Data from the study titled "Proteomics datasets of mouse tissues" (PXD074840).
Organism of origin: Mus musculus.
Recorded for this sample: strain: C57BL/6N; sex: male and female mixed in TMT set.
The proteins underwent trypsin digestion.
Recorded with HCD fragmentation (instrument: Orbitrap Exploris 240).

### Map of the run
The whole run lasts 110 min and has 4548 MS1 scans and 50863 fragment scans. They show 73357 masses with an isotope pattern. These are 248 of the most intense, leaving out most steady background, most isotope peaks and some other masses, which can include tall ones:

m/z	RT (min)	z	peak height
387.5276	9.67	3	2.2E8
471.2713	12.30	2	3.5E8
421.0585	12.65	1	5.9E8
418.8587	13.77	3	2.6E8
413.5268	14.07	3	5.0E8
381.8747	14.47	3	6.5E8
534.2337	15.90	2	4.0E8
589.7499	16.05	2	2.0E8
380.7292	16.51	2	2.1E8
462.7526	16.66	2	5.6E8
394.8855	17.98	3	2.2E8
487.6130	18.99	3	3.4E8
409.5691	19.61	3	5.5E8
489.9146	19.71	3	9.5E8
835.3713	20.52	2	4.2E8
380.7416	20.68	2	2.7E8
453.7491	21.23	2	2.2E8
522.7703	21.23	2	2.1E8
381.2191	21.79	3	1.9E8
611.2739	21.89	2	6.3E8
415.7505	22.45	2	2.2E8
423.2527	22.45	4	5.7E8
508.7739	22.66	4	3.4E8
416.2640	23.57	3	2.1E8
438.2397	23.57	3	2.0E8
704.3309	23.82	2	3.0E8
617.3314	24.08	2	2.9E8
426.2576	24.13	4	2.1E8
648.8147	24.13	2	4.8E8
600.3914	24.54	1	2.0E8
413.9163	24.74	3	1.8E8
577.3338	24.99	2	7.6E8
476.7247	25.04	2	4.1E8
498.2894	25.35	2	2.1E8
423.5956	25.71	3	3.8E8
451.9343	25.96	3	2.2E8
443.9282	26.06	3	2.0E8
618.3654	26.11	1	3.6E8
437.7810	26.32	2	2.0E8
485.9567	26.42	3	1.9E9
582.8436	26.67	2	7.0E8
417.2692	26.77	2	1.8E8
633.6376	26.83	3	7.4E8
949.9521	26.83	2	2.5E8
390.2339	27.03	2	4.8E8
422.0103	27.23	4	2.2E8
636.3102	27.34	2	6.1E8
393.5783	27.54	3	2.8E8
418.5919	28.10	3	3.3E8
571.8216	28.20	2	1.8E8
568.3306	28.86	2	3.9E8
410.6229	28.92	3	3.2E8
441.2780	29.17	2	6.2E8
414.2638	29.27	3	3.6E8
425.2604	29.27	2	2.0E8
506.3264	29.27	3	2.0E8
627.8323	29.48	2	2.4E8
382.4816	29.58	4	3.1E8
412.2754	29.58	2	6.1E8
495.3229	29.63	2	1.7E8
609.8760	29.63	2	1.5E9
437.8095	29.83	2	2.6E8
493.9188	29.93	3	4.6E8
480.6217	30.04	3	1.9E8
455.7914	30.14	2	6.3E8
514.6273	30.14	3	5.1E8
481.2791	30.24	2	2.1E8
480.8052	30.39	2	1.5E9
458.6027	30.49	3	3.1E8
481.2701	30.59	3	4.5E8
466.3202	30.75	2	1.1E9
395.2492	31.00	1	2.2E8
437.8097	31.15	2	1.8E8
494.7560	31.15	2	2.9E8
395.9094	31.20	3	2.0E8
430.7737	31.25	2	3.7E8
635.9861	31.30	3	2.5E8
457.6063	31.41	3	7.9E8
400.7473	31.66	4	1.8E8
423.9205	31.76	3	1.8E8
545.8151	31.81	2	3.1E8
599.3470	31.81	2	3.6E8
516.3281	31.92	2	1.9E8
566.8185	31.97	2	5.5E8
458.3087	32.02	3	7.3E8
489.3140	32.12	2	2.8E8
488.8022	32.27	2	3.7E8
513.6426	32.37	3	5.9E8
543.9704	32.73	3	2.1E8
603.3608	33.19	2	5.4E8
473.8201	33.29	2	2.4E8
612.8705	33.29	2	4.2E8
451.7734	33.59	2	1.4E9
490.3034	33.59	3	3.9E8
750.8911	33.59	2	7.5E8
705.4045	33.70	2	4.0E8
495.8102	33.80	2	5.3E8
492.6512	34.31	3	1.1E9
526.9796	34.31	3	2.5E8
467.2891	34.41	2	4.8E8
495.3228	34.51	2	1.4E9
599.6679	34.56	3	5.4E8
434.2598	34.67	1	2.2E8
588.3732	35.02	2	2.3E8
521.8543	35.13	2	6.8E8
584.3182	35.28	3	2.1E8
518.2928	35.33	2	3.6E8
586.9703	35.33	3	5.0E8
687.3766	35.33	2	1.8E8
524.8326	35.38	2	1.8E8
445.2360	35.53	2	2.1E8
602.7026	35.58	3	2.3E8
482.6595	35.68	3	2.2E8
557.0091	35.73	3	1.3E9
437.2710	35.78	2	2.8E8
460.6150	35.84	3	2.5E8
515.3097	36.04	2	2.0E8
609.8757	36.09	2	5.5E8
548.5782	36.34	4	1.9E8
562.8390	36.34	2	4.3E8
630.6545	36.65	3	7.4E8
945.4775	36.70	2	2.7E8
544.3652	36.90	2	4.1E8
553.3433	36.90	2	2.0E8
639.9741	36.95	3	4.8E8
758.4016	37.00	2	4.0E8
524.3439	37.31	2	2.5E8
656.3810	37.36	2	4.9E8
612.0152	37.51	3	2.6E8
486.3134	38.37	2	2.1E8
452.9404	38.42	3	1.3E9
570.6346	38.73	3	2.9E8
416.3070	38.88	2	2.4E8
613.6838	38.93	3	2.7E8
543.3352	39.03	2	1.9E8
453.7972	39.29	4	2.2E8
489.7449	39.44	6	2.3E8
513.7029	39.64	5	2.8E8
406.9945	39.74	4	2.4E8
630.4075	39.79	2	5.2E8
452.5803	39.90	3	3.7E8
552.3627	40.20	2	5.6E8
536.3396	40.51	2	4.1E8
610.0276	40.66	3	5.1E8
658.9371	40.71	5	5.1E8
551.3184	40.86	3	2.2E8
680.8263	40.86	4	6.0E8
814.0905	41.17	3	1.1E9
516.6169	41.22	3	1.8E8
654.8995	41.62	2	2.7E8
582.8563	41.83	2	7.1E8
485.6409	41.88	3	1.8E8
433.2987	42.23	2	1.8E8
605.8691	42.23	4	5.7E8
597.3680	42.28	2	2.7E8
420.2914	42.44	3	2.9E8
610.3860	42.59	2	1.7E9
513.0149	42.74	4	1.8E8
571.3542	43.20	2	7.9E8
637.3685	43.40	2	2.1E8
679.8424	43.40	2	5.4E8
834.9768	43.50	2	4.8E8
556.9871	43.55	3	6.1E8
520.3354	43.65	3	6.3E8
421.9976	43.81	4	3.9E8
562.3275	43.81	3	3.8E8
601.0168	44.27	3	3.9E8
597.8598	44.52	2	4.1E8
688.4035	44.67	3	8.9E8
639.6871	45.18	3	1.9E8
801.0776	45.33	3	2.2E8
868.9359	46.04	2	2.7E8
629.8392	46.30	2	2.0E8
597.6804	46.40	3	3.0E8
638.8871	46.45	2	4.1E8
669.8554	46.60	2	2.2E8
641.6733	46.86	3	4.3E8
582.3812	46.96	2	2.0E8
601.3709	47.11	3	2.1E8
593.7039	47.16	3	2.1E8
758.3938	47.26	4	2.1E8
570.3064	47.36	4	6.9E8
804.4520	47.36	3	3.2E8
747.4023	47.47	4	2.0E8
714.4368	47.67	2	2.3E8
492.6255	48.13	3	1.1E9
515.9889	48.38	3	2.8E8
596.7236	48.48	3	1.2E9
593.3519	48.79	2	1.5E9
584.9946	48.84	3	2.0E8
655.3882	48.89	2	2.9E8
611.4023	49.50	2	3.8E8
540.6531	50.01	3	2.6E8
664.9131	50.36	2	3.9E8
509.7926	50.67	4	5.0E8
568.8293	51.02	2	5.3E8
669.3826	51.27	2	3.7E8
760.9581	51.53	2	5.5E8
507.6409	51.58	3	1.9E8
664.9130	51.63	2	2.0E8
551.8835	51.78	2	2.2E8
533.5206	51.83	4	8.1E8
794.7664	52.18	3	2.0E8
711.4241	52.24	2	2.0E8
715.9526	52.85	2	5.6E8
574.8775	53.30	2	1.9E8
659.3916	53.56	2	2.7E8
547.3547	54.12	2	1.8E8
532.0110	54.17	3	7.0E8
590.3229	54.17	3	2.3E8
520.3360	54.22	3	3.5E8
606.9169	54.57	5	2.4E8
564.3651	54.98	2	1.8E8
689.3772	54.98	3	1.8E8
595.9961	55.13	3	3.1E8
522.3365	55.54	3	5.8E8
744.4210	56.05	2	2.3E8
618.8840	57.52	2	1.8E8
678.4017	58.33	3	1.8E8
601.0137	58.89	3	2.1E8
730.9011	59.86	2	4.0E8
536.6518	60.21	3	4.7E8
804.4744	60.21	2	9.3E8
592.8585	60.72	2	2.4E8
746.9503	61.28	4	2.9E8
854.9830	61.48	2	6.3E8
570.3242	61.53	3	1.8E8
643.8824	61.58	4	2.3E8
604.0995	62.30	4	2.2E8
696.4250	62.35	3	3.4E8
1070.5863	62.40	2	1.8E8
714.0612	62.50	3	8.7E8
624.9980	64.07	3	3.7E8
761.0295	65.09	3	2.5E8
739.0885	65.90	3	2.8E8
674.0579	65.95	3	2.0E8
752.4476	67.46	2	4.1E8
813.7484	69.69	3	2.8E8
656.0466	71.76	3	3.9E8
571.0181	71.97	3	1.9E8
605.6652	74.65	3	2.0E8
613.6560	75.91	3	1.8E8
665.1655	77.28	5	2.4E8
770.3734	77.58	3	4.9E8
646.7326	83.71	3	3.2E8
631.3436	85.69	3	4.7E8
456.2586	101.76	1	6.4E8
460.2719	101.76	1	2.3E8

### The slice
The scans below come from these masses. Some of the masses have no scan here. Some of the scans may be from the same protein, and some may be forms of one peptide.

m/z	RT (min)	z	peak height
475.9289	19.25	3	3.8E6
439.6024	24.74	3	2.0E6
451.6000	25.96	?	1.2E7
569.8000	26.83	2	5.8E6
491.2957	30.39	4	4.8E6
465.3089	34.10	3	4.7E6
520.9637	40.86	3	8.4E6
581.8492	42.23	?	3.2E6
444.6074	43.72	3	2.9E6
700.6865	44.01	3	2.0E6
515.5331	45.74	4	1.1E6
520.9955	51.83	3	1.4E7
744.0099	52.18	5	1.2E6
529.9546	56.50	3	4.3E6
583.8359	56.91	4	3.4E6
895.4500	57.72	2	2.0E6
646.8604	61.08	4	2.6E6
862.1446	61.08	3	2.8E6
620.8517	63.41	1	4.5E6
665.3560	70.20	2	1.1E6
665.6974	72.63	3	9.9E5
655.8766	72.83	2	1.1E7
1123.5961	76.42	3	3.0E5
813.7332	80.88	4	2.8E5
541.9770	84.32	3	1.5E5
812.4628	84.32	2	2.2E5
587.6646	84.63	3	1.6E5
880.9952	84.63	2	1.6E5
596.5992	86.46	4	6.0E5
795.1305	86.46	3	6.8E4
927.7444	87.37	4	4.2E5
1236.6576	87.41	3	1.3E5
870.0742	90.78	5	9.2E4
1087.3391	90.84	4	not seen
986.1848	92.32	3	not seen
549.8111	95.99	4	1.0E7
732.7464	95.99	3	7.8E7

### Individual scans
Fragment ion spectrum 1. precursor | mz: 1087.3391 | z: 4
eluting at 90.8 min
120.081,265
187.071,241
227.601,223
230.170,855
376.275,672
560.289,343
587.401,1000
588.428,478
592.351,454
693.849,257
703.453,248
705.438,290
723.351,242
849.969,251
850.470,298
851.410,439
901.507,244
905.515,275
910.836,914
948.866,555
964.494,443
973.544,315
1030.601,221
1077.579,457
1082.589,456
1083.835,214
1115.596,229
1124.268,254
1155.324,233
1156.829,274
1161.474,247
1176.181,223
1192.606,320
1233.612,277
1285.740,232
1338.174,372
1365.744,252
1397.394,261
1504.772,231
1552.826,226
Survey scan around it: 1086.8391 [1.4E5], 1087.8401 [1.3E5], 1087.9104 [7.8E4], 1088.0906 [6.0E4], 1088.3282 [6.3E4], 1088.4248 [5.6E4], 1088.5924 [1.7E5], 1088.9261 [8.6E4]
Suggested sequence: (+229.16)-MLAEDELRDAVLLVFANK(+229.16)QDLPNAMNAAEITDK(+229.16)
How sure: tentative, 60%
Identified fragments:
y1 +K(+229.16) 376.275
y3 +TD 592.351
y4 +I 705.438
y6 +AE 905.515
b13^2 849.969
b20^2 1365.744
b20^3 910.836
b26^3 1124.268
immonium F 120.081
tag ion 230.170
b13^2+i 850.470

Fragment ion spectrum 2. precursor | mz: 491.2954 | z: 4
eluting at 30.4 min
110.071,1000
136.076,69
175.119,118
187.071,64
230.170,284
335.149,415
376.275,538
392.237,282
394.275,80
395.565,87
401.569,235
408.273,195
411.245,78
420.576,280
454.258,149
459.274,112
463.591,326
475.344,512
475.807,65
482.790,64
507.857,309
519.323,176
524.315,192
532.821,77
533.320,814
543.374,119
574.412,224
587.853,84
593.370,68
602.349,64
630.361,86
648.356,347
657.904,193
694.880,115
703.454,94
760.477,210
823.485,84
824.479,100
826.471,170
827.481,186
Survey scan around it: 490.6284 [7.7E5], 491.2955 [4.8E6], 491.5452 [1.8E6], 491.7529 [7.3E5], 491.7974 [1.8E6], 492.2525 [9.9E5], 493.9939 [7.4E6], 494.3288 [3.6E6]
Suggested sequence: (+229.16)-K(+229.16)VEYSHGEVVK(+229.16)
How sure: confident, 99%
Identified fragments:
y1 +K(+229.16) 376.275
y2 +V 475.344
y3 +V 574.412
y4 +E 703.454
y5 +G 760.477
b3^2 +(+229.16)-K(+229.16)VE 408.273
b5^2 +YS 533.320
b6^3 +H 401.569
b7^2 +G 630.361
b7^3 420.576
b8^2 +E 694.880
b8^3 463.591
b5-H2O^2 524.315
internal GE 187.071
immonium H 110.071
immonium Y 136.076
tag ion 230.170

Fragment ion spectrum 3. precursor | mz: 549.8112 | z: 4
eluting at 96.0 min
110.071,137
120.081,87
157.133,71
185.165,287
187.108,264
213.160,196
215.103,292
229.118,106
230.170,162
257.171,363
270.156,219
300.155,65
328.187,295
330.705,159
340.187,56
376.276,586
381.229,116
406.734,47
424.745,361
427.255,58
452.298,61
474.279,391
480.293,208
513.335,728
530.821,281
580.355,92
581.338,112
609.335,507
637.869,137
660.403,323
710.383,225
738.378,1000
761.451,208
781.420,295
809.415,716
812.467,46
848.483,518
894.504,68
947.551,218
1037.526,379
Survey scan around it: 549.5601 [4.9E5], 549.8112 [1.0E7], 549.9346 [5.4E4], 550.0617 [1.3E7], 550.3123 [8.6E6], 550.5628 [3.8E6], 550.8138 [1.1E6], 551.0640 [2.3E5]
Suggested sequence: (+42.01)-ARPLEEALDVIVSTFHK(+229.16)
How sure: confident, 99%
Identified fragments:
y1 +K(+229.16) 376.276
y2 +H 513.335
y2^2 257.171
y3 +F 660.403
y3^2 330.705
y4 +T 761.451
y4^2 381.229
y5 +S 848.483
y5^2 424.745
y6 +V 947.551
y6^2 474.279
y7^2 +I 530.821
y8^2 +V 580.355
y9^2 +D 637.869
b2 +(+42.01)-AR 270.156
b4 +PL 480.293
b5 +E 609.335
b6 +E 738.378
b7 +A 809.415
b9 +LD 1037.526
a4 452.298
a5 581.338
a6 710.383
a7 781.420
internal VI-CO 185.165
internal VS 187.108
internal VI 213.160
internal DV 215.103
internal LD 229.118
internal ALD 300.155
internal LDV 328.187
internal PLE 340.187
internal DVIV 427.255
immonium H 110.071
immonium F 120.081
tag ion 230.170

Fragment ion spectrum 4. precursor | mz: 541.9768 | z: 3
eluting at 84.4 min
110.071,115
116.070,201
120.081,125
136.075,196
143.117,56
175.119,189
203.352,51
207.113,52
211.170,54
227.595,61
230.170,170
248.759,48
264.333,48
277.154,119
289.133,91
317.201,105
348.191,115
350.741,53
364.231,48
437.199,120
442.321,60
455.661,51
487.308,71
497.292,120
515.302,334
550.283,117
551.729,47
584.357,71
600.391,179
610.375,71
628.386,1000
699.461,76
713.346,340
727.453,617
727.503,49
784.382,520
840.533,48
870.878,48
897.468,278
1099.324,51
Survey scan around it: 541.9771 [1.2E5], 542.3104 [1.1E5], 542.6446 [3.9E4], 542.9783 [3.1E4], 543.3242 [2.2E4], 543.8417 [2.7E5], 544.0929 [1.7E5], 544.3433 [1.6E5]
Suggested sequence: (+229.16)-SPTLVIAYLMMR
How sure: confident, 99%
Identified fragments:
y1 +R 175.119
y3 +MM 437.199
y4 +L 550.283
y5 +Y 713.346
y6 +A 784.382
y7 +I 897.468
b1 +(+229.16)-S 317.201
b3 +PT 515.302
b4 +L 628.386
b5 +V 727.453
b6 +I 840.533
y2-NH3 289.133
b3-H2O 497.292
b4-H2O 610.375
a3 487.308
a4 600.391
a5 699.461
internal YL 277.154
internal IAY 348.191
immonium Y 136.075
tag ion 230.170

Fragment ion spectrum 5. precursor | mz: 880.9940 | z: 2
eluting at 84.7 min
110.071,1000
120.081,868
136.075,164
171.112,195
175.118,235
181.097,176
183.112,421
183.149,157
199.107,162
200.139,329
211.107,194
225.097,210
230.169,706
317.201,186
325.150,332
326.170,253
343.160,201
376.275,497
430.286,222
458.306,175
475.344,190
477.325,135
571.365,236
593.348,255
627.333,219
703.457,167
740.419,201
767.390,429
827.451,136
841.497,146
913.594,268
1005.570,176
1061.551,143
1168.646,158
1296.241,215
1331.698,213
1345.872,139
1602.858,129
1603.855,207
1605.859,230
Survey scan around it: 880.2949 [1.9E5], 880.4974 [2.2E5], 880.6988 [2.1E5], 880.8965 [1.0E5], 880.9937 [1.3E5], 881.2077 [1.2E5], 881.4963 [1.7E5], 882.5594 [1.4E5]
Suggested sequence: (+229.16)-SLYYASFLEALVR
How sure: confident, 99%
Identified fragments:
y1 +R 175.118
y4 +ALV 458.306
y9 1005.570
y10 +Y 1168.646
y11 +Y 1331.698
b1 +(+229.16)-S 317.201
b2 +L 430.286
b3 +Y 593.348
b5 +YA 827.451
b7 +SF 1061.551
immonium F 120.081
immonium Y 136.075
tag ion 230.169

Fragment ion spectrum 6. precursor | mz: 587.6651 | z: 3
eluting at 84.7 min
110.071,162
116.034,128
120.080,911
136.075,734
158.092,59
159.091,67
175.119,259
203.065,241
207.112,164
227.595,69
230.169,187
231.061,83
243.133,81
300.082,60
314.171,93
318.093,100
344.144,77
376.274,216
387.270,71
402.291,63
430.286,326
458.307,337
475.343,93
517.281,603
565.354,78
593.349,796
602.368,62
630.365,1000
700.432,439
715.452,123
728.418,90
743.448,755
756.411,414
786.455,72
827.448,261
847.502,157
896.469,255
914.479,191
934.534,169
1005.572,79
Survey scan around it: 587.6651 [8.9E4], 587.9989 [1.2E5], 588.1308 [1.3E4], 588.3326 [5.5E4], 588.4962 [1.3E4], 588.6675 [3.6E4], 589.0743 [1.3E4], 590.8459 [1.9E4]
Same neutral mass as scan 5, at another charge and at about the same time. Recurring here: that scan's b2, b3, b5, y1, y4 and y9.
Suggested sequence: (+229.16)-SLYYASFLEALVR
How sure: confident, 99%
Identified fragments:
y1 +R 175.119
y3 +LV 387.270
y4 +A 458.307
y6 +LE 700.432
y7 +F 847.502
y8 +S 934.534
y9 +A 1005.572
b2 +(+229.16)-SL 430.286
b3 +Y 593.349
b4 +Y 756.411
b5 +A 827.448
b6 +S 914.479
y1-NH3 158.092
b6-H2O 896.469
a2 402.291
a3 565.354
a4 728.418
internal LE 243.133
internal LEA 314.171
immonium F 120.080
immonium Y 136.075
tag ion 230.169

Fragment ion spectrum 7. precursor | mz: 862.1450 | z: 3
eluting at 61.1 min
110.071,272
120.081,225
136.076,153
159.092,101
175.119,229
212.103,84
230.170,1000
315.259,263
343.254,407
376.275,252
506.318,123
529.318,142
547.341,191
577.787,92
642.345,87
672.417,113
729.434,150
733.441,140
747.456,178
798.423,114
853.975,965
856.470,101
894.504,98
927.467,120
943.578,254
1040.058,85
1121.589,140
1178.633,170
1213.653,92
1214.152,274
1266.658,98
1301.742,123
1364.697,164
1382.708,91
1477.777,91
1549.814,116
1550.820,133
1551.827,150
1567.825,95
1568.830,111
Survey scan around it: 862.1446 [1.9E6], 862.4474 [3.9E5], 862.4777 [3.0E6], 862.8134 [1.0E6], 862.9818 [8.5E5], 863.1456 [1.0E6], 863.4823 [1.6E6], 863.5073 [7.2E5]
Suggested sequence: (+229.16)-LYYEESLRPNFPVSIGNK(+229.16)
How sure: confident, 99%
Identified fragments:
y1 +K(+229.16) 376.275
y3 +GN 547.341
y5 +SI 747.456
y7 +PV 943.578
y10 +PNF 1301.742
y16^2 1040.058
y17^2 +Y 1121.589
b1 +(+229.16)-L 343.254
b2 +Y 506.318
b4 +YE 798.423
b5 +E 927.467
b8^2 +SLR 642.345
b8-NH3 1266.658
a1 315.259
precursor-NH3^3 856.470
internal PN 212.103
immonium F 120.081
immonium Y 136.076
tag ion 230.170

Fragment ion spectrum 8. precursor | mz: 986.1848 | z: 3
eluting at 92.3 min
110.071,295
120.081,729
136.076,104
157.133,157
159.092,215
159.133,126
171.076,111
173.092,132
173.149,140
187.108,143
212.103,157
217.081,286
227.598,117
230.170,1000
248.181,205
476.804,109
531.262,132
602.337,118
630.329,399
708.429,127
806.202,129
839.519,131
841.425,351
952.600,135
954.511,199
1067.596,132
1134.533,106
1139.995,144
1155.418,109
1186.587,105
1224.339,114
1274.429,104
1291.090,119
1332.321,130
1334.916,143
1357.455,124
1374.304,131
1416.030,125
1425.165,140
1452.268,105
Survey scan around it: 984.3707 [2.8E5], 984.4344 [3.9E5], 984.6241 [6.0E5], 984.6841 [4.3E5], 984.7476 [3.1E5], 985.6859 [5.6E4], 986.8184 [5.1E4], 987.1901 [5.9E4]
Suggested sequence: (+229.16)-DDAVPNLIQLITNSVEMHAYTVQR
How sure: fairly confident, 90%
Identified fragments:
y9 1134.533
b3 +(+229.16)-DDA 531.262
b4 +V 630.329
b6 +PN 841.425
b7 +L 954.511
b8 +I 1067.596
a4 602.337
immonium H 110.071
immonium Y 136.076
tag ion 230.170

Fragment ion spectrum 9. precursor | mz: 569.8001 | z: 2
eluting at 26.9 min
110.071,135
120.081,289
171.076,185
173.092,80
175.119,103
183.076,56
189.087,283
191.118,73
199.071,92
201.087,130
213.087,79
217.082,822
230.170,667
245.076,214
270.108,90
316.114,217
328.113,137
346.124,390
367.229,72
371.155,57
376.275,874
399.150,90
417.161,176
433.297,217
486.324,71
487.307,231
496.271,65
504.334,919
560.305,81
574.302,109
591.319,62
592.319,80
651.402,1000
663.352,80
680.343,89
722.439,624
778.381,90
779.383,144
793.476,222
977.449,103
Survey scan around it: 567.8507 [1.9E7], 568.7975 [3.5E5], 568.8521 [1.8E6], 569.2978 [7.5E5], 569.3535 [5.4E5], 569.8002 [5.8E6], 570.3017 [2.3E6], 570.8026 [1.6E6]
Suggested sequence: TDEAAFQK(+229.16)
How sure: confident, 99%
Identified fragments:
y1 +K(+229.16) 376.275
y2 +Q 504.334
y3 +F 651.402
y4 +A 722.439
y5 +A 793.476
b2 +TD 217.082
b3 +E 346.124
b4 +A 417.161
y2-H2O 486.324
y2-NH3 487.307
b2-H2O 199.071
b3-H2O 328.113
b4-H2O 399.150
a2 189.087
internal EA-CO 173.092
internal EA-H2O 183.076
internal EA 201.087
internal DE 245.076
internal DEA 316.114
immonium F 120.081
tag ion 230.170

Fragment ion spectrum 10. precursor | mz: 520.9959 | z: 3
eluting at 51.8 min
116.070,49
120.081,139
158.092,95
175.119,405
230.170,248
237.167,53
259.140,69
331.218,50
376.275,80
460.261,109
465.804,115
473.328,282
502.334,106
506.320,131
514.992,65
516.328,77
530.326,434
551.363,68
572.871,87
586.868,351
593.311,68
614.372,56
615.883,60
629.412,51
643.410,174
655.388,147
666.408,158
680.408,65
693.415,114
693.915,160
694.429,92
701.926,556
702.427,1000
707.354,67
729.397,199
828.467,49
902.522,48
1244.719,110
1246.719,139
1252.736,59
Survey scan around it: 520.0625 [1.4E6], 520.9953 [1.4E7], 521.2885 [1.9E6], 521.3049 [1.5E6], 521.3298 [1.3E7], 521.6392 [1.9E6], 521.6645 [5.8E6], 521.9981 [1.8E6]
Suggested sequence: (+229.16)-TELK(+229.16)ELLTR
How sure: confident, 99%
Identified fragments:
y1 +R 175.119
y4 +LLT 502.334
y7^2 +LK(+229.16)E 551.363
y8^2 +E 615.883
b1 +(+229.16)-T 331.218
b2 +E 460.261
b4^2 +LK(+229.16) 465.804
b5^2 +E 530.326
b6^2 +L 586.868
b7^2 +L 643.410
y1-NH3 158.092
y2-NH3 259.140
precursor-H2O^3 514.992
tag ion 230.170

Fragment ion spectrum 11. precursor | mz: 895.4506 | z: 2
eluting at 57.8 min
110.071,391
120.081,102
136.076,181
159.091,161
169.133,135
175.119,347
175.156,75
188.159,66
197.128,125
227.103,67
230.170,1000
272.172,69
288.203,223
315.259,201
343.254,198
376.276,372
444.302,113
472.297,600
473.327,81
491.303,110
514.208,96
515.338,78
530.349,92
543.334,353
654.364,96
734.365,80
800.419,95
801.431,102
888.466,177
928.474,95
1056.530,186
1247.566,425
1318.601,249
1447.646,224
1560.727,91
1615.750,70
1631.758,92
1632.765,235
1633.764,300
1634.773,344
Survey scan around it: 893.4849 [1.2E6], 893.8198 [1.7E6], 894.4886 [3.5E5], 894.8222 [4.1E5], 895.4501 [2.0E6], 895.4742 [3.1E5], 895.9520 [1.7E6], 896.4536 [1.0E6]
Suggested sequence: (+229.16)-LEAPC(+57.02)QQWMELR
How sure: confident, 99%
Identified fragments:
y1 +R 175.119
y2 +L 288.203
y5 +WME 734.365
y9 1247.566
y10 +A 1318.601
y11 +E 1447.646
b1 +(+229.16)-L 343.254
b2 +E 472.297
b3 +A 543.334
b5 +PC(+57.02) 800.419
b6 +Q 928.474
b7 +Q 1056.530
a1 315.259
a2 444.302
a3 515.338
internal PC(+57.02)QQ 514.208
immonium W 159.091
tag ion 230.170

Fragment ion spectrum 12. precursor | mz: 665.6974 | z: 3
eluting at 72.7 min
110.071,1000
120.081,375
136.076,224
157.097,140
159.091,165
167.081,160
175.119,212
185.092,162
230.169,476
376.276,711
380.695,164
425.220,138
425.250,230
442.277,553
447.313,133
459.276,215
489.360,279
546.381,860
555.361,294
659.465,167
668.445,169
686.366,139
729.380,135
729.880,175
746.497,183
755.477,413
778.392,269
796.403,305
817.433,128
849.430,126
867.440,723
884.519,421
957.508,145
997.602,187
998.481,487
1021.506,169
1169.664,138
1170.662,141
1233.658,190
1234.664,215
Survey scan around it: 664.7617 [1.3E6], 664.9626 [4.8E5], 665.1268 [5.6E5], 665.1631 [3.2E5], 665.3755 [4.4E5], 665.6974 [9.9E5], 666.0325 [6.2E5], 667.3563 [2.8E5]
Suggested sequence: (+229.16)-TQYSSAMLESLLPGIR
How sure: confident, 99%
Identified fragments:
y1 +R 175.119
y4 +PGI 442.277
y5 +L 555.361
y6 +L 668.445
y7 +S 755.477
y8 +E 884.519
y9 +L 997.602
b2 +(+229.16)-TQ 459.276
b5 +YSS 796.403
b6 +A 867.440
b7 +M 998.481
y4-NH3 425.250
b5-H2O 778.392
b6-H2O 849.430
immonium Y 136.076
tag ion 230.169
Probable second peptide in the scan: (+229.16)-M(+15.99)LISSEDVLHSWAVPSLGLK(+229.16), 4+, precursor 664.88. Ions: y1 376.276, y2 489.360, y3 546.381, y4 659.465, y5 746.497, b7 1021.506, b9 1233.658

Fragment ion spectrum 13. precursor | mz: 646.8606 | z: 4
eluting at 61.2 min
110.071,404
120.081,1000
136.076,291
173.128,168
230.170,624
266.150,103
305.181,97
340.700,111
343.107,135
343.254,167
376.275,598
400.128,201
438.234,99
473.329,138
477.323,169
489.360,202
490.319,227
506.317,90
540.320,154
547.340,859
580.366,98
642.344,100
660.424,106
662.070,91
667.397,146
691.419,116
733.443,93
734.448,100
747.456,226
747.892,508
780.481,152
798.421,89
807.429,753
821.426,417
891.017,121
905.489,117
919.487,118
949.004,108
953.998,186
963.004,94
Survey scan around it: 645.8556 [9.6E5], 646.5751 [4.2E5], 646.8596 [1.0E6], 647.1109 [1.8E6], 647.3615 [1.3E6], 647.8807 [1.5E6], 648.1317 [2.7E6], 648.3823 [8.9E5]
Same neutral mass as scan 7, at another charge and at about the same time. Shared peaks include scan 7's b1, b2, b4, b8^2, y1, y3 and y5.
Suggested sequence: (+229.16)-LYYEESLRPNFPVSIGNK(+229.16)
How sure: confident, 99%
Identified fragments:
y1 +K(+229.16) 376.275
y2 +N 490.319
y3 +G 547.340
y4 +I 660.424
y5 +S 747.456
b1 +(+229.16)-L 343.254
b2 +Y 506.317
b4 +YE 798.421
b8^2 642.344
b10^2 +PN 747.892
b11^2 +F 821.426
b13^2 +PV 919.487
b14^2 +S 963.004
b14-H2O^2 953.998
immonium F 120.081
immonium Y 136.076
tag ion 230.170

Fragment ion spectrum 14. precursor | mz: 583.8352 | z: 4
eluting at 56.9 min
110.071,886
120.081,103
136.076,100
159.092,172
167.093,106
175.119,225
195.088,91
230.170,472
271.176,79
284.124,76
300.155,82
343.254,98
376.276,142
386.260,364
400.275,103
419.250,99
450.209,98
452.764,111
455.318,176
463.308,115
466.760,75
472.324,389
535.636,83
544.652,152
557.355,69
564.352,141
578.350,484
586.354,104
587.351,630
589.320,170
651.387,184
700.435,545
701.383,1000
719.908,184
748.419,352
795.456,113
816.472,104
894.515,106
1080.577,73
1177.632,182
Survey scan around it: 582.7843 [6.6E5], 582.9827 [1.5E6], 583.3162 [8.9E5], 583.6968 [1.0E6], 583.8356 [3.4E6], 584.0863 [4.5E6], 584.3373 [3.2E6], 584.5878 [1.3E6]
Suggested sequence: (+229.16)-LGWDPK(+229.16)PGEGHLDALLR
How sure: confident, 99%
Identified fragments:
y1 +R 175.119
y4 +ALL 472.324
y5 +D 587.351
y6 +L 700.435
y7^2 +H 419.250
y8 +G 894.515
y10 +GE 1080.577
y11 +P 1177.632
y11^2 589.320
y13^2 +PK(+229.16) 816.472
y13^3 544.652
b1 +(+229.16)-L 343.254
b2 +G 400.275
b3 +W 586.354
b4 +D 701.383
b6^2 +PK(+229.16) 578.350
b9^2 +PGE 719.908
b10^2 +G 748.419
y2-NH3 271.176
internal GH-CO 167.093
internal GH 195.088
internal PGE 284.124
internal LDA 300.155
internal PK(+229.16) 455.318
internal PK(+229.16)PGEG 795.456
immonium H 110.071
immonium W 159.092
tag ion 230.170

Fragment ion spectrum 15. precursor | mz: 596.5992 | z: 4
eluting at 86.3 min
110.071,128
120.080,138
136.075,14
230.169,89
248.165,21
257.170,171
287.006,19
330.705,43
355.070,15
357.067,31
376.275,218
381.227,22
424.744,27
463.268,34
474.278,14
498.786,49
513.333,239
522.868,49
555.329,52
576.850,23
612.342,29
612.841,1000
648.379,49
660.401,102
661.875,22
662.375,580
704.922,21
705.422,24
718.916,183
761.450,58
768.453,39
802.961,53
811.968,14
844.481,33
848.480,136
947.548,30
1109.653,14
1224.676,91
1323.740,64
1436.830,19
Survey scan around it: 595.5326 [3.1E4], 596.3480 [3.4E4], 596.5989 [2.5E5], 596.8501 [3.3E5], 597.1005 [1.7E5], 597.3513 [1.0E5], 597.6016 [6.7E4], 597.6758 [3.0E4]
Against scan 3, the neutral mass is about 187.15 Da heavier. The peaks in common include that scan's y3, y3^2, y4, y4^2, y5, y5^2, y6 and y6^2. Moved by the same mass: scan 3's b9 to 1224.676.
Suggested sequence: (+229.16)-ARPLEEALDVIVSTFHK(+229.16)
How sure: confident, 99%
Identified fragments:
y1 +K(+229.16) 376.275
y2 +H 513.333
y2^2 257.170
y3 +F 660.401
y3^2 330.705
y4 +T 761.450
y4^2 381.227
y5 +S 848.480
y5^2 424.744
y6 +V 947.548
y6^2 474.278
b6^2 463.268
b7^2 +A 498.786
b8 +L 1109.653
b8^2 555.329
b9 +D 1224.676
b9^2 612.841
b10 +V 1323.740
b10^2 662.375
b11 +I 1436.830
b11^2 718.916
b12^2 +V 768.453
b13^2 +S 811.968
b13-H2O^2 802.961
immonium H 110.071
immonium F 120.080
tag ion 230.169

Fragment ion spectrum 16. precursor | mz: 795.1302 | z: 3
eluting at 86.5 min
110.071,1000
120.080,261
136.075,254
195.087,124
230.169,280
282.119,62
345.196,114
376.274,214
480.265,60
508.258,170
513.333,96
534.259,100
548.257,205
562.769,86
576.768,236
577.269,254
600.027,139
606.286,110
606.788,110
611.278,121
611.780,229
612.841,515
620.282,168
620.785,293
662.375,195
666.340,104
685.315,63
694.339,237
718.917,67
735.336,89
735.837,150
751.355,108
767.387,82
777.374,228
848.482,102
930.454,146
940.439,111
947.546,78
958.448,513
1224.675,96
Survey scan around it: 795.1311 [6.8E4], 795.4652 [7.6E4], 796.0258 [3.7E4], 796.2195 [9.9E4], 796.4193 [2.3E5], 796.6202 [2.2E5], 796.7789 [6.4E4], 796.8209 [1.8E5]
The same neutral mass as scan 15, at another charge and at about the same time. The peaks in common include scan 15's b9, b9^2, b10^2, b11^2, y1, y2, y5 and y6.
Suggested sequence: (+229.16)-ARPLEEALDVIVSTFHK(+229.16)
How sure: fairly confident, 90%
Identified fragments:
y1 +K(+229.16) 376.274
y2 +H 513.333
y5 +STF 848.482
y6 +V 947.546
b9 1224.675
b9^2 612.841
b10^2 +V 662.375
b11^2 +I 718.917
immonium H 110.071
immonium F 120.080
tag ion 230.169

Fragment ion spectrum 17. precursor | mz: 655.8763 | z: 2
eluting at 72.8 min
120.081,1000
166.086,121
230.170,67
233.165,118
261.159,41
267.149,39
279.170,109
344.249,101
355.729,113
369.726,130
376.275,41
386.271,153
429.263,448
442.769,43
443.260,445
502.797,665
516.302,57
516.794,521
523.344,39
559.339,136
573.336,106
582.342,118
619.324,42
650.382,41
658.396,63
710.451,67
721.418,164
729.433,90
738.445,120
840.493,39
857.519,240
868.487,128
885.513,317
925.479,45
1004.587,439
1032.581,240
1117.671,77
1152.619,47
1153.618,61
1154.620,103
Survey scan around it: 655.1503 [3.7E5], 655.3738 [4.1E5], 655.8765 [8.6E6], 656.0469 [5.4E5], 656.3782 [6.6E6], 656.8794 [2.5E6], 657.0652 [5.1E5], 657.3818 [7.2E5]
Suggested sequence: (+229.16)-NPPLPHFIF
How sure: leaning, 80%
Identified fragments:
y1 +F 166.086
y2 +I 279.170
b6 885.513
b6^2 443.260
b7 +F 1032.581
b7^2 516.794
b8^2 +I 573.336
y2-H2O 261.159
b6-NH3 868.487
a6 857.519
a7 1004.587
immonium F 120.081
tag ion 230.170

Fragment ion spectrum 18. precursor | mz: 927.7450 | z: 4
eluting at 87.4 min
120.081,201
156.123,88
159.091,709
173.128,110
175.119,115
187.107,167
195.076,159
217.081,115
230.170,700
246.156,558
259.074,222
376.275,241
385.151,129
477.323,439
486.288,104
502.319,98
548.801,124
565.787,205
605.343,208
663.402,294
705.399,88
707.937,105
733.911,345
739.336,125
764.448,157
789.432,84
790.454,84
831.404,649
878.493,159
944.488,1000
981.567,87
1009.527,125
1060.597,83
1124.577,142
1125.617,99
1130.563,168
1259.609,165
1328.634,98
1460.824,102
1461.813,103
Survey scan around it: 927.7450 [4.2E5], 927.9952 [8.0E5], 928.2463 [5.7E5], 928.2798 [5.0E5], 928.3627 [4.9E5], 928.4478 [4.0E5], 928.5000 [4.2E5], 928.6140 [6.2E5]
Suggested sequence: (+229.16)-NAATEDLWESLESASGK(+229.16)PIAAVMNTWTK(+229.16)
How sure: confident, 99%
Identified fragments:
y1 +K(+229.16) 376.275
y2 +T 477.323
y3 +W 663.402
y4 +T 764.448
y5 +N 878.493
y6 +M 1009.527
y11 1460.824
y14^2 +SGK(+229.16) 981.567
y16^2 +SA 1060.597
b3 +(+229.16)-NAA 486.288
b6 +TED 831.404
b7 +L 944.488
b8 +W 1130.563
b9 +E 1259.609
b17^2 1124.577
b10-H2O 1328.634
internal ES 217.081
internal SGK(+229.16) 502.319
immonium W 159.091
tag ion 230.170

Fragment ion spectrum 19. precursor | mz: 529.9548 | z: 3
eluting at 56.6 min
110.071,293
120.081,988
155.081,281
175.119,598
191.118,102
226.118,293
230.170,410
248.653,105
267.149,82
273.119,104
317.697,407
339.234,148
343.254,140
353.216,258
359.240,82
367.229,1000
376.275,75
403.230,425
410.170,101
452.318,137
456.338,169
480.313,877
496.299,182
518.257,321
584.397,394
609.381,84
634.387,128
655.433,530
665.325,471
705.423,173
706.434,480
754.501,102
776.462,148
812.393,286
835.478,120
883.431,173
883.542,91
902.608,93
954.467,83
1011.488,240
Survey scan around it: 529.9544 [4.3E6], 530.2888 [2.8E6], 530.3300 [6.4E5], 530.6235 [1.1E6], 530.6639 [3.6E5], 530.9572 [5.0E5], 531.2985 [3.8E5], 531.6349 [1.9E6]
Suggested sequence: (+229.16)-HIPGAAFFDIDR
How sure: confident, 99%
Identified fragments:
y1 +R 175.119
y3 +ID 403.230
y4 +D 518.257
y5 +F 665.325
y6 +F 812.393
y7 +A 883.431
y8 +A 954.467
y9 +G 1011.488
b1 +(+229.16)-H 367.229
b2 +I 480.313
b4 +PG 634.387
b4^2 317.697
b5 +A 705.423
b5^2 353.216
b6 +A 776.462
y2-NH3 273.119
a1 339.234
a2 452.318
internal PG 155.081
internal PGA 226.118
internal FFD 410.170
immonium H 110.071
immonium F 120.081
tag ion 230.170
Probable second peptide in the scan: (+229.16)-LLQAVEPIHLAR, 3+, precursor 530.33. Ions: y3 359.240, b2 456.338, y4 496.299, b3 584.397, y5 609.381, b4 655.433, y6 706.434, b5 754.501, y7 835.478, b6 883.542

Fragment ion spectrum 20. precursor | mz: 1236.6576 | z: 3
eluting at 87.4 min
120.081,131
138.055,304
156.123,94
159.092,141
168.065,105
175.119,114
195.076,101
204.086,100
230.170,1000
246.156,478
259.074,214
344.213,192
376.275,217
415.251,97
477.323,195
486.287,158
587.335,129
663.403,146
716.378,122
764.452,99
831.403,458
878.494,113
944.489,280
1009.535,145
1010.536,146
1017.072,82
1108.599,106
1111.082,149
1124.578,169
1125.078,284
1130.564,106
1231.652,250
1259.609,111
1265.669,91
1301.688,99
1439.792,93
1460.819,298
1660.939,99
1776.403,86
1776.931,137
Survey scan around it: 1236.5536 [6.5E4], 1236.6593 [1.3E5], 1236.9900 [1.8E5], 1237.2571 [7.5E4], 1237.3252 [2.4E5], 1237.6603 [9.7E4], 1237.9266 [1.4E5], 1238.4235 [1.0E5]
Same neutral mass as scan 18, at another charge and at about the same time. Shared peaks include scan 18's b17^2, y1, y2, y3, y4, y5, y6 and y11.
Suggested sequence: (+229.16)-NAATEDLWESLESASGK(+229.16)PIAAVMNTWTK(+229.16)
How sure: confident, 99%
Identified fragments:
y1 +K(+229.16) 376.275
y2 +T 477.323
y3 +W 663.403
y4 +T 764.452
y5 +N 878.494
y6 +M 1009.535
y7 +V 1108.599
y11 1460.819
b1 +(+229.16)-N 344.213
b2 +A 415.251
b3 +A 486.287
b4 +T 587.335
b5 +E 716.378
b6 +D 831.403
b7 +L 944.489
b8 +W 1130.564
b9 +E 1259.609
b17^2 1124.578
immonium W 159.092
tag ion 230.170
y6+i 1010.536
b17^2+i 1125.078

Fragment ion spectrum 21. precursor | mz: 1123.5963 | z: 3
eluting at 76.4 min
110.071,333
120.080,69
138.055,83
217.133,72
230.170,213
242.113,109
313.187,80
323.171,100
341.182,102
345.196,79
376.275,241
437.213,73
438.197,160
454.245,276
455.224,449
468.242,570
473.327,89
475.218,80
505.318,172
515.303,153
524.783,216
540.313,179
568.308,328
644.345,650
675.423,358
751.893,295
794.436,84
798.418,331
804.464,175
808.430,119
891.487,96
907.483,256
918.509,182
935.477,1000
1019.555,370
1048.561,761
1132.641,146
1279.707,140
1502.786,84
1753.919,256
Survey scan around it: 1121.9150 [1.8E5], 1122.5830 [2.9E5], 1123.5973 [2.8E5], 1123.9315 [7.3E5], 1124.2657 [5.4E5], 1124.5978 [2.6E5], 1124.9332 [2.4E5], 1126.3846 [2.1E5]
Suggested sequence: (+229.16)-DGIEPGHIPGSVNIPFTEFLTNEGLEK(+229.16)
How sure: confident, 99%
Identified fragments:
y1 +K(+229.16) 376.275
y2 +E 505.318
y4 +GL 675.423
y5 +E 804.464
y6 +N 918.509
y7 +T 1019.555
y8 +L 1132.641
y9 +F 1279.707
y13 1753.919
b1 +(+229.16)-D 345.196
b3 +GI 515.303
b4 +E 644.345
b6 +PG 798.418
b7 +H 935.477
b7^2 468.242
b8 +I 1048.561
b8^2 524.783
b13 1502.786
b13^2 751.893
b14^2 +I 808.430
a7 907.483
internal PGS 242.113
internal PGSV 341.182
internal PGSVN 455.224
internal PFTE 475.218
internal PGSVNI 568.308
immonium H 110.071
immonium F 120.080
tag ion 230.170

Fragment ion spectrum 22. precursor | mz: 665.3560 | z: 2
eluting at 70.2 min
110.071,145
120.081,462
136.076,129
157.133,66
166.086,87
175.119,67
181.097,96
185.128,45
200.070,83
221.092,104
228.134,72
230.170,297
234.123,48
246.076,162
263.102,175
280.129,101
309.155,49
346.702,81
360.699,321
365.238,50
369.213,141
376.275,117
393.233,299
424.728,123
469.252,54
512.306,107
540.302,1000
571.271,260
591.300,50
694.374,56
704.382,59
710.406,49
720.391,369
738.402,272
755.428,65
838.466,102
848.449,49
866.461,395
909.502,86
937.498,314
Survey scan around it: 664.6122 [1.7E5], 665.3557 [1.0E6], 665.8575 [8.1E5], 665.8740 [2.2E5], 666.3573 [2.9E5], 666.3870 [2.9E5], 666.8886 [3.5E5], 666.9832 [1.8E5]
Suggested sequence: unknown

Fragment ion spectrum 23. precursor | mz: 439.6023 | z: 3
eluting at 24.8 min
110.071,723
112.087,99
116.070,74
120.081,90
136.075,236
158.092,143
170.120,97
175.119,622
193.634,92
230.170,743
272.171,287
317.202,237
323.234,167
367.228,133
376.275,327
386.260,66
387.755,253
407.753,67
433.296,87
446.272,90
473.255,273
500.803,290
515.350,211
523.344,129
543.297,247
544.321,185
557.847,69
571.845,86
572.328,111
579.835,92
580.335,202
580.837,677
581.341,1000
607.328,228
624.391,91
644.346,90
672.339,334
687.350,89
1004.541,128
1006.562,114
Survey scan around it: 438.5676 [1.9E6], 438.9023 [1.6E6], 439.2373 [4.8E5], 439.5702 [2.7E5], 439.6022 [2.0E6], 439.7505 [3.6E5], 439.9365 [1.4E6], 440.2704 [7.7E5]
Suggested sequence: (+229.16)-SPEEIK(+229.16)R
How sure: confident, 98%
Identified fragments:
y1 +R 175.119
y3^2 +IK(+229.16) 323.234
y4^2 +E 387.755
y6^2 +PE 500.803
b1 +(+229.16)-S 317.202
b3 +PE 543.297
b4 +E 672.339
b6^2 +IK(+229.16) 571.845
y1-NH3 158.092
y2-NH3 515.350
a2 386.260
a4 644.346
immonium R-NH3 112.087
tag ion 230.170

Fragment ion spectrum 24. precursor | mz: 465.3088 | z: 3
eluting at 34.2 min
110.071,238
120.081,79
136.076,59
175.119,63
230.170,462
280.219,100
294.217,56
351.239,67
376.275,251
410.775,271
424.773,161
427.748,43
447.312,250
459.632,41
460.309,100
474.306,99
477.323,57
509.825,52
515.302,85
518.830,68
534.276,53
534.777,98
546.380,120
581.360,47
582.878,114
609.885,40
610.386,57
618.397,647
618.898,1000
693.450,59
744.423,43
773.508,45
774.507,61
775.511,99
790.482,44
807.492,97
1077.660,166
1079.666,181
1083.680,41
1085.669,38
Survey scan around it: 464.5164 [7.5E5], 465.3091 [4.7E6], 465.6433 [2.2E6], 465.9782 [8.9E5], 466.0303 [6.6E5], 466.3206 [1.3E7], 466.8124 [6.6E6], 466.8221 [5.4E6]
Suggested sequence: (+229.16)-K(+229.16)GGIGFK(+229.16)
How sure: fairly confident, 85%
Identified fragments:
y1 +K(+229.16) 376.275
y4 +IGF 693.450
y6 +GG 807.492
b1^2 +(+229.16)-K(+229.16) 294.217
b3^2 +GG 351.239
b6^2 +IGF 509.825
precursor-NH3^3 459.632
immonium F 120.081
tag ion 230.170

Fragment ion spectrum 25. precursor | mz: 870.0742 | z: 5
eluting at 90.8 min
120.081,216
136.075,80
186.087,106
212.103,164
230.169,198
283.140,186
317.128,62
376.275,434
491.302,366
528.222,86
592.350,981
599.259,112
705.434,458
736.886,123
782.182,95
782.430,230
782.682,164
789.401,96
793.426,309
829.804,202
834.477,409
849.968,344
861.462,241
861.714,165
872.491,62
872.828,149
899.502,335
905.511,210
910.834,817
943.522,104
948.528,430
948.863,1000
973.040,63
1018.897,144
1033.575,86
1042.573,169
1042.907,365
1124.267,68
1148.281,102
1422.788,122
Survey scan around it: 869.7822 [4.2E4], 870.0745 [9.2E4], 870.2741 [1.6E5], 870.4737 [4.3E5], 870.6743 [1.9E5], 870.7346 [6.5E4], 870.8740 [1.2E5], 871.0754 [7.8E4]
Suggested sequence: (+229.16)-MLAEDELRDAVLLVFANK(+229.16)QDLPNAMNAAEITDK(+229.16)
How sure: confident, 99%
Identified fragments:
y1 +K(+229.16) 376.275
y2 +D 491.302
y3 +T 592.350
y4 +I 705.434
y5 +E 834.477
y6 +A 905.511
b5 789.401
b11^2 736.886
b12^2 +L 793.426
b13^2 +L 849.968
b14^2 +V 899.502
b15^2 +F 973.040
b18^3 +ANK(+229.16) 829.804
b19^3 +Q 872.491
b20^3 +D 910.834
b21^3 +L 948.528
b23^3 +PN 1018.897
b24^3 +A 1042.573
b26^3 +MN 1124.267
internal AN 186.087
internal PN 212.103
internal PNA 283.140
internal NAM 317.128
internal PNAMN 528.222
internal PNAMNA 599.259
immonium F 120.081
tag ion 230.169
b19^3+i 872.828
b21^3+i 948.863
b24^3+i 1042.907

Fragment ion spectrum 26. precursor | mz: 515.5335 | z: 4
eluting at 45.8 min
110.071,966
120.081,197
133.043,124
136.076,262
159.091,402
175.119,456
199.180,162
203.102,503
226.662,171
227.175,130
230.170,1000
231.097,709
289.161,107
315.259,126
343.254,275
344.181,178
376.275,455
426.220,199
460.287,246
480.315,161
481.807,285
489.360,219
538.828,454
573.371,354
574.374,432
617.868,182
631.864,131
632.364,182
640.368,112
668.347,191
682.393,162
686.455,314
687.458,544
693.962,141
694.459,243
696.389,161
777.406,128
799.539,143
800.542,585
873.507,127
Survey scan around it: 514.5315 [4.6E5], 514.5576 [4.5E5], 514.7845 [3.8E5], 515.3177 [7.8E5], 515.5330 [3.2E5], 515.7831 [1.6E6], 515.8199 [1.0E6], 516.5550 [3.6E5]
Suggested sequence: (+229.16)-FIK(+229.16)DNWEELHNR
How sure: confident, 99%
Identified fragments:
y1 +R 175.119
y2 +N 289.161
y3 +H 426.220
y5 +EL 668.347
b4^2 481.807
b5^2 +N 538.828
b6^2 +W 631.864
b7^2 +E 696.389
immonium H 110.071
immonium F 120.081
immonium W 159.091
tag ion 230.170
b6^2+i 632.364

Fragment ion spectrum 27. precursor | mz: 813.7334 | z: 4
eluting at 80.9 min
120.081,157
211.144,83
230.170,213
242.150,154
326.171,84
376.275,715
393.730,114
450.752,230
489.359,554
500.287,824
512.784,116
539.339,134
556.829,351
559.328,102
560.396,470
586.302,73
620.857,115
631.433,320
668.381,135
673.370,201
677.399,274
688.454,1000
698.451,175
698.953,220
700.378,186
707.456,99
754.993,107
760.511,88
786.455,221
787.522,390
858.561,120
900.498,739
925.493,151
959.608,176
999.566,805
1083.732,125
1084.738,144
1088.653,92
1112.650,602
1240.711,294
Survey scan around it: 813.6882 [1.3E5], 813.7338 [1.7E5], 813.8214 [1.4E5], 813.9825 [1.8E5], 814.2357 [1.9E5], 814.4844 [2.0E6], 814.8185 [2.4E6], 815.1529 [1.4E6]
Suggested sequence: (+229.16)-LK(+229.16)LGEIVTTIPTIGFNVETVEYK(+229.16)
How sure: tentative, 60%
Identified fragments:
y1 +K(+229.16) 376.275
y2 +Y 539.339
y3 +E 668.381
b9^2 707.456
b9-H2O^2 698.451
b9-NH3^2 698.953
b10-H2O^2 754.993
immonium F 120.081
tag ion 230.170
Probable second peptide in the scan: (+229.16)-INQDPQVM(+15.99)LAPLISIALK(+229.16), 3+, precursor 813.49. Ions: y2 489.359, y3 560.396, b4 700.378, y5 760.511, b6 925.493, y8 1083.732

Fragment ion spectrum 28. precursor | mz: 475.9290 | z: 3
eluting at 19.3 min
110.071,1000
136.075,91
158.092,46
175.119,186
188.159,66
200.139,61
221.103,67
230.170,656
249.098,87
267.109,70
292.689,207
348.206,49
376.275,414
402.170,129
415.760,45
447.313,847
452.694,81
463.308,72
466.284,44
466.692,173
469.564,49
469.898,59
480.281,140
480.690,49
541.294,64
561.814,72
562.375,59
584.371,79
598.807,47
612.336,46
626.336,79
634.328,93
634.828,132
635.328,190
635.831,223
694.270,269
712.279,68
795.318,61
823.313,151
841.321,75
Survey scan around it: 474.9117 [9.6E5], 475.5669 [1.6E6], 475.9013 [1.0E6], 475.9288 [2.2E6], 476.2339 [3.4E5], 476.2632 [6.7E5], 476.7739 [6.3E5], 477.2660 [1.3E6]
Suggested sequence: (+229.16)-DK(+229.16)QEYER
How sure: fairly confident, 90%
Identified fragments:
y1 +R 175.119
y6^2 541.294
b3^2 +(+229.16)-DK(+229.16)Q 415.760
b4^2 +E 480.281
b5^2 +Y 561.814
b6^2 +E 626.336
y1-NH3 158.092
immonium Y 136.075
tag ion 230.170

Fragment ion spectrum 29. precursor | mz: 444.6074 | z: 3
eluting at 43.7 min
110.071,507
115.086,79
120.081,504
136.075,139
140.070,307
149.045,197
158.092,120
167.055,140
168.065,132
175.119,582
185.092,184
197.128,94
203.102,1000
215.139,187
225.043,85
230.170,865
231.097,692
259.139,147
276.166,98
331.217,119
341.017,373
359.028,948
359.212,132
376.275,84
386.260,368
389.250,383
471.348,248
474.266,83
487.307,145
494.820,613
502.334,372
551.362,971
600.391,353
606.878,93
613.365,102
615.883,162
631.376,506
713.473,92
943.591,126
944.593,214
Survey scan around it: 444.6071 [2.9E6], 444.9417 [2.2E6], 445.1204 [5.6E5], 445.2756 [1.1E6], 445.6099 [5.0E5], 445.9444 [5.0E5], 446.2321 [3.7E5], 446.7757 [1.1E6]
Compared with scan 10, this peptide measures about 229.17 Da lighter. The peaks in common include that scan's y1, y4, y7^2 and y8^2. Moved by the same mass: that scan's b2 to 231.097.
Suggested sequence: TELK(+229.16)ELLTR
How sure: confident, 99%
Identified fragments:
y1 +R 175.119
y2 +T 276.166
y3 +L 389.250
y4 +L 502.334
y5 +E 631.376
y6^2 +K(+229.16) 494.820
y7^2 +L 551.362
y8^2 +E 615.883
b2 +TE 231.097
y1-NH3 158.092
y2-NH3 259.139
y5-H2O 613.365
y8-H2O^2 606.878
a2 203.102
internal LT-H2O 197.128
internal LT 215.139
internal LK(+229.16) 471.348
internal K(+229.16)E 487.307
internal ELK(+229.16) 600.391
internal LK(+229.16)EL 713.473
tag ion 230.170

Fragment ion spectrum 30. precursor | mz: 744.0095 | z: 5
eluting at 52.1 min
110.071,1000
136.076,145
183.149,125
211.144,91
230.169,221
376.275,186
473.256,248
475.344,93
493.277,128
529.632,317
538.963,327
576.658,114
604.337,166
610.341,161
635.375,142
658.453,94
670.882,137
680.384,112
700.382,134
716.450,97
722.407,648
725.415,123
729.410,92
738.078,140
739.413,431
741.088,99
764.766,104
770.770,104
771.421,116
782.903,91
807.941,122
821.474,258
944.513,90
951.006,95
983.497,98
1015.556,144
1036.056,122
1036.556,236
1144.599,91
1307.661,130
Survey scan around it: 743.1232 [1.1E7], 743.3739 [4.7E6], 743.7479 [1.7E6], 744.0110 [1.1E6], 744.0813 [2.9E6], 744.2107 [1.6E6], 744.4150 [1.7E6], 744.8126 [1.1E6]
Suggested sequence: (+229.16)-GADINAPDK(+229.16)HHITPLLSAVYEGHVSC(+57.02)VK(+229.16)
How sure: confident, 99%
Identified fragments:
y1 +K(+229.16) 376.275
y2 +V 475.344
y3 +C(+57.02) 635.375
y4 +S 722.407
y5 +V 821.474
y7 +GH 1015.556
y8 +E 1144.599
y9 +Y 1307.661
y12^2 +SAV 782.903
y15^2 +PLL 944.513
b3 +(+229.16)-GAD 473.256
b5 +IN 700.382
b6 +A 771.421
b8 +PD 983.497
b9^2 +K(+229.16) 670.882
b10^2 +H 739.413
b10^3 493.277
b11^2 +H 807.941
b11^3 538.963
b12^3 +I 576.658
b13^3 +T 610.341
b15^3 +PL 680.384
b18^3 +LSA 770.770
internal PL-CO 183.149
internal PL 211.144
immonium H 110.071
immonium Y 136.076
tag ion 230.169

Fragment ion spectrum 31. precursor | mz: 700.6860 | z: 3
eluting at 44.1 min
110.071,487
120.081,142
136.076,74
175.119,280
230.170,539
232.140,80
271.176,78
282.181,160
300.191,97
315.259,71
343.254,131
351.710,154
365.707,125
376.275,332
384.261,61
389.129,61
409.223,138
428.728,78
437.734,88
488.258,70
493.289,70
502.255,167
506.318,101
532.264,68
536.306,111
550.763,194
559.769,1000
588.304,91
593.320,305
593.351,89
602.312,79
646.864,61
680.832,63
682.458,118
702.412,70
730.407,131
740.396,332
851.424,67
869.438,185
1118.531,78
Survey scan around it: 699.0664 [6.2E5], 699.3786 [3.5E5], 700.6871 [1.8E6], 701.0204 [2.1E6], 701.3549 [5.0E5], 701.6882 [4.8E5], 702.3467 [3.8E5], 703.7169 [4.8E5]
Suggested sequence: (+229.16)-IYSHSGEDIEFGC(+57.02)K(+229.16)
How sure: confident, 99%
Identified fragments:
y1 +K(+229.16) 376.275
y2 +C(+57.02) 536.306
y4 +FG 740.396
y5 +E 869.438
b1 +(+229.16)-I 343.254
b2 +Y 506.318
b3 +S 593.351
b4 +H 730.407
b4^2 365.707
b5^2 +S 409.223
b6^2 +G 437.734
b7^2 +E 502.255
b8 +D 1118.531
b8^2 559.769
b10^2 +IE 680.832
y5-H2O 851.424
b6-H2O^2 428.728
b8-H2O^2 550.763
a1 315.259
a4 702.412
internal SGED 389.129
immonium H 110.071
immonium F 120.081
immonium Y 136.076
tag ion 230.170

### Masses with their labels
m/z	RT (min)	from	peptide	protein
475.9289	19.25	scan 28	(+229.16)-DK(+229.16)QEYER	Cfh
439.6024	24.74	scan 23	(+229.16)-SPEEIK(+229.16)R	Mpst
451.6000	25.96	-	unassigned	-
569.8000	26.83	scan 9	TDEAAFQK(+229.16)	S100a4
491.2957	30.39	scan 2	(+229.16)-K(+229.16)VEYSHGEVVK(+229.16)	Cfh
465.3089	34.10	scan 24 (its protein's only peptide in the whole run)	(+229.16)-K(+229.16)GGIGFK(+229.16)	Aatk (rests on one peptide)
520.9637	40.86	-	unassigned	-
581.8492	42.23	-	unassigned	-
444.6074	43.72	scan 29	TELK(+229.16)ELLTR	S100a4
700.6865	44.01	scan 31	(+229.16)-IYSHSGEDIEFGC(+57.02)K(+229.16)	Cfh
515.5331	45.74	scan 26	(+229.16)-FIK(+229.16)DNWEELHNR	Npepps
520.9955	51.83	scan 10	(+229.16)-TELK(+229.16)ELLTR	S100a4
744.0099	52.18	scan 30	(+229.16)-GADINAPDK(+229.16)HHITPLLSAVYEGHVSC(+57.02)VK(+229.16)	Mtpn
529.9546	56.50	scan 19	(+229.16)-HIPGAAFFDIDR	Mpst
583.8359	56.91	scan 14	(+229.16)-LGWDPK(+229.16)PGEGHLDALLR	Npepps
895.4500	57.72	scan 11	(+229.16)-LEAPC(+57.02)QQWMELR	Urah
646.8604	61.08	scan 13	(+229.16)-LYYEESLRPNFPVSIGNK(+229.16)	Cfh
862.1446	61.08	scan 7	(+229.16)-LYYEESLRPNFPVSIGNK(+229.16)	Cfh
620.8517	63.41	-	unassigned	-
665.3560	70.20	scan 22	unassigned	-
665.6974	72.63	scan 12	(+229.16)-TQYSSAMLESLLPGIR	Npepps
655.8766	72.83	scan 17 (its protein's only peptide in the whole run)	(+229.16)-NPPLPHFIF (uncertain)	Nlrp2, if the peptide is right (rests on one peptide)
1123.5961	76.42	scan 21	(+229.16)-DGIEPGHIPGSVNIPFTEFLTNEGLEK(+229.16)	Mpst
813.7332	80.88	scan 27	(+229.16)-LK(+229.16)LGEIVTTIPTIGFNVETVEYK(+229.16) (uncertain)	Arf1 (or a close relative), if the peptide is right
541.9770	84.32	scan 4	(+229.16)-SPTLVIAYLMMR	Dusp3
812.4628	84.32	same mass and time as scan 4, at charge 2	(+229.16)-SPTLVIAYLMMR	Dusp3
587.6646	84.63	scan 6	(+229.16)-SLYYASFLEALVR	Eif3j1 (or a close relative)
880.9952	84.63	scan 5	(+229.16)-SLYYASFLEALVR	Eif3j1 (or a close relative)
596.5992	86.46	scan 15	(+229.16)-ARPLEEALDVIVSTFHK(+229.16)	S100a4
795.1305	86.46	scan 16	(+229.16)-ARPLEEALDVIVSTFHK(+229.16)	S100a4
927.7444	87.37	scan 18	(+229.16)-NAATEDLWESLESASGK(+229.16)PIAAVMNTWTK(+229.16)	Npepps
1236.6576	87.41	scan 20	(+229.16)-NAATEDLWESLESASGK(+229.16)PIAAVMNTWTK(+229.16)	Npepps
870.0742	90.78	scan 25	(+229.16)-MLAEDELRDAVLLVFANK(+229.16)QDLPNAMNAAEITDK(+229.16)	Arf1 (or a close relative)
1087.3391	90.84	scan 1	(+229.16)-MLAEDELRDAVLLVFANK(+229.16)QDLPNAMNAAEITDK(+229.16) (uncertain)	Arf1 (or a close relative), if the peptide is right
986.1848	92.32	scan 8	(+229.16)-DDAVPNLIQLITNSVEMHAYTVQR	Ap1g1
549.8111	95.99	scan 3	(+42.01)-ARPLEEALDVIVSTFHK(+229.16)	S100a4
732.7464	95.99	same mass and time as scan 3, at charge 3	(+42.01)-ARPLEEALDVIVSTFHK(+229.16)	S100a4

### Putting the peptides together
- Scans 2, 7, 13, 28 and 31: 4 peptides of Complement factor H (Cfh, P06909). These scans cover residues 335-352, 645-655, 782-788 and 1194-1207 of its 1234 residues.
- Scans 3, 9, 10, 15, 16 and 29: 3 peptides of Protein S100-A4 (S100a4, P07091). These scans cover residues 2-18, 32-40 and 50-57 of its 101 residues.
- Scans 12, 14, 18, 20 and 26: 4 peptides of Puromycin-sensitive aminopeptidase (Npepps, Q11011). These scans cover residues 473-500, 592-607, 691-707 and 831-842 of its 920 residues.
- Scans 19, 21 and 23: 3 peptides of 3-mercaptopyruvate sulfurtransferase (Mpst, Q99J99). These scans cover residues 53-64 and 198-231 of its 297 residues.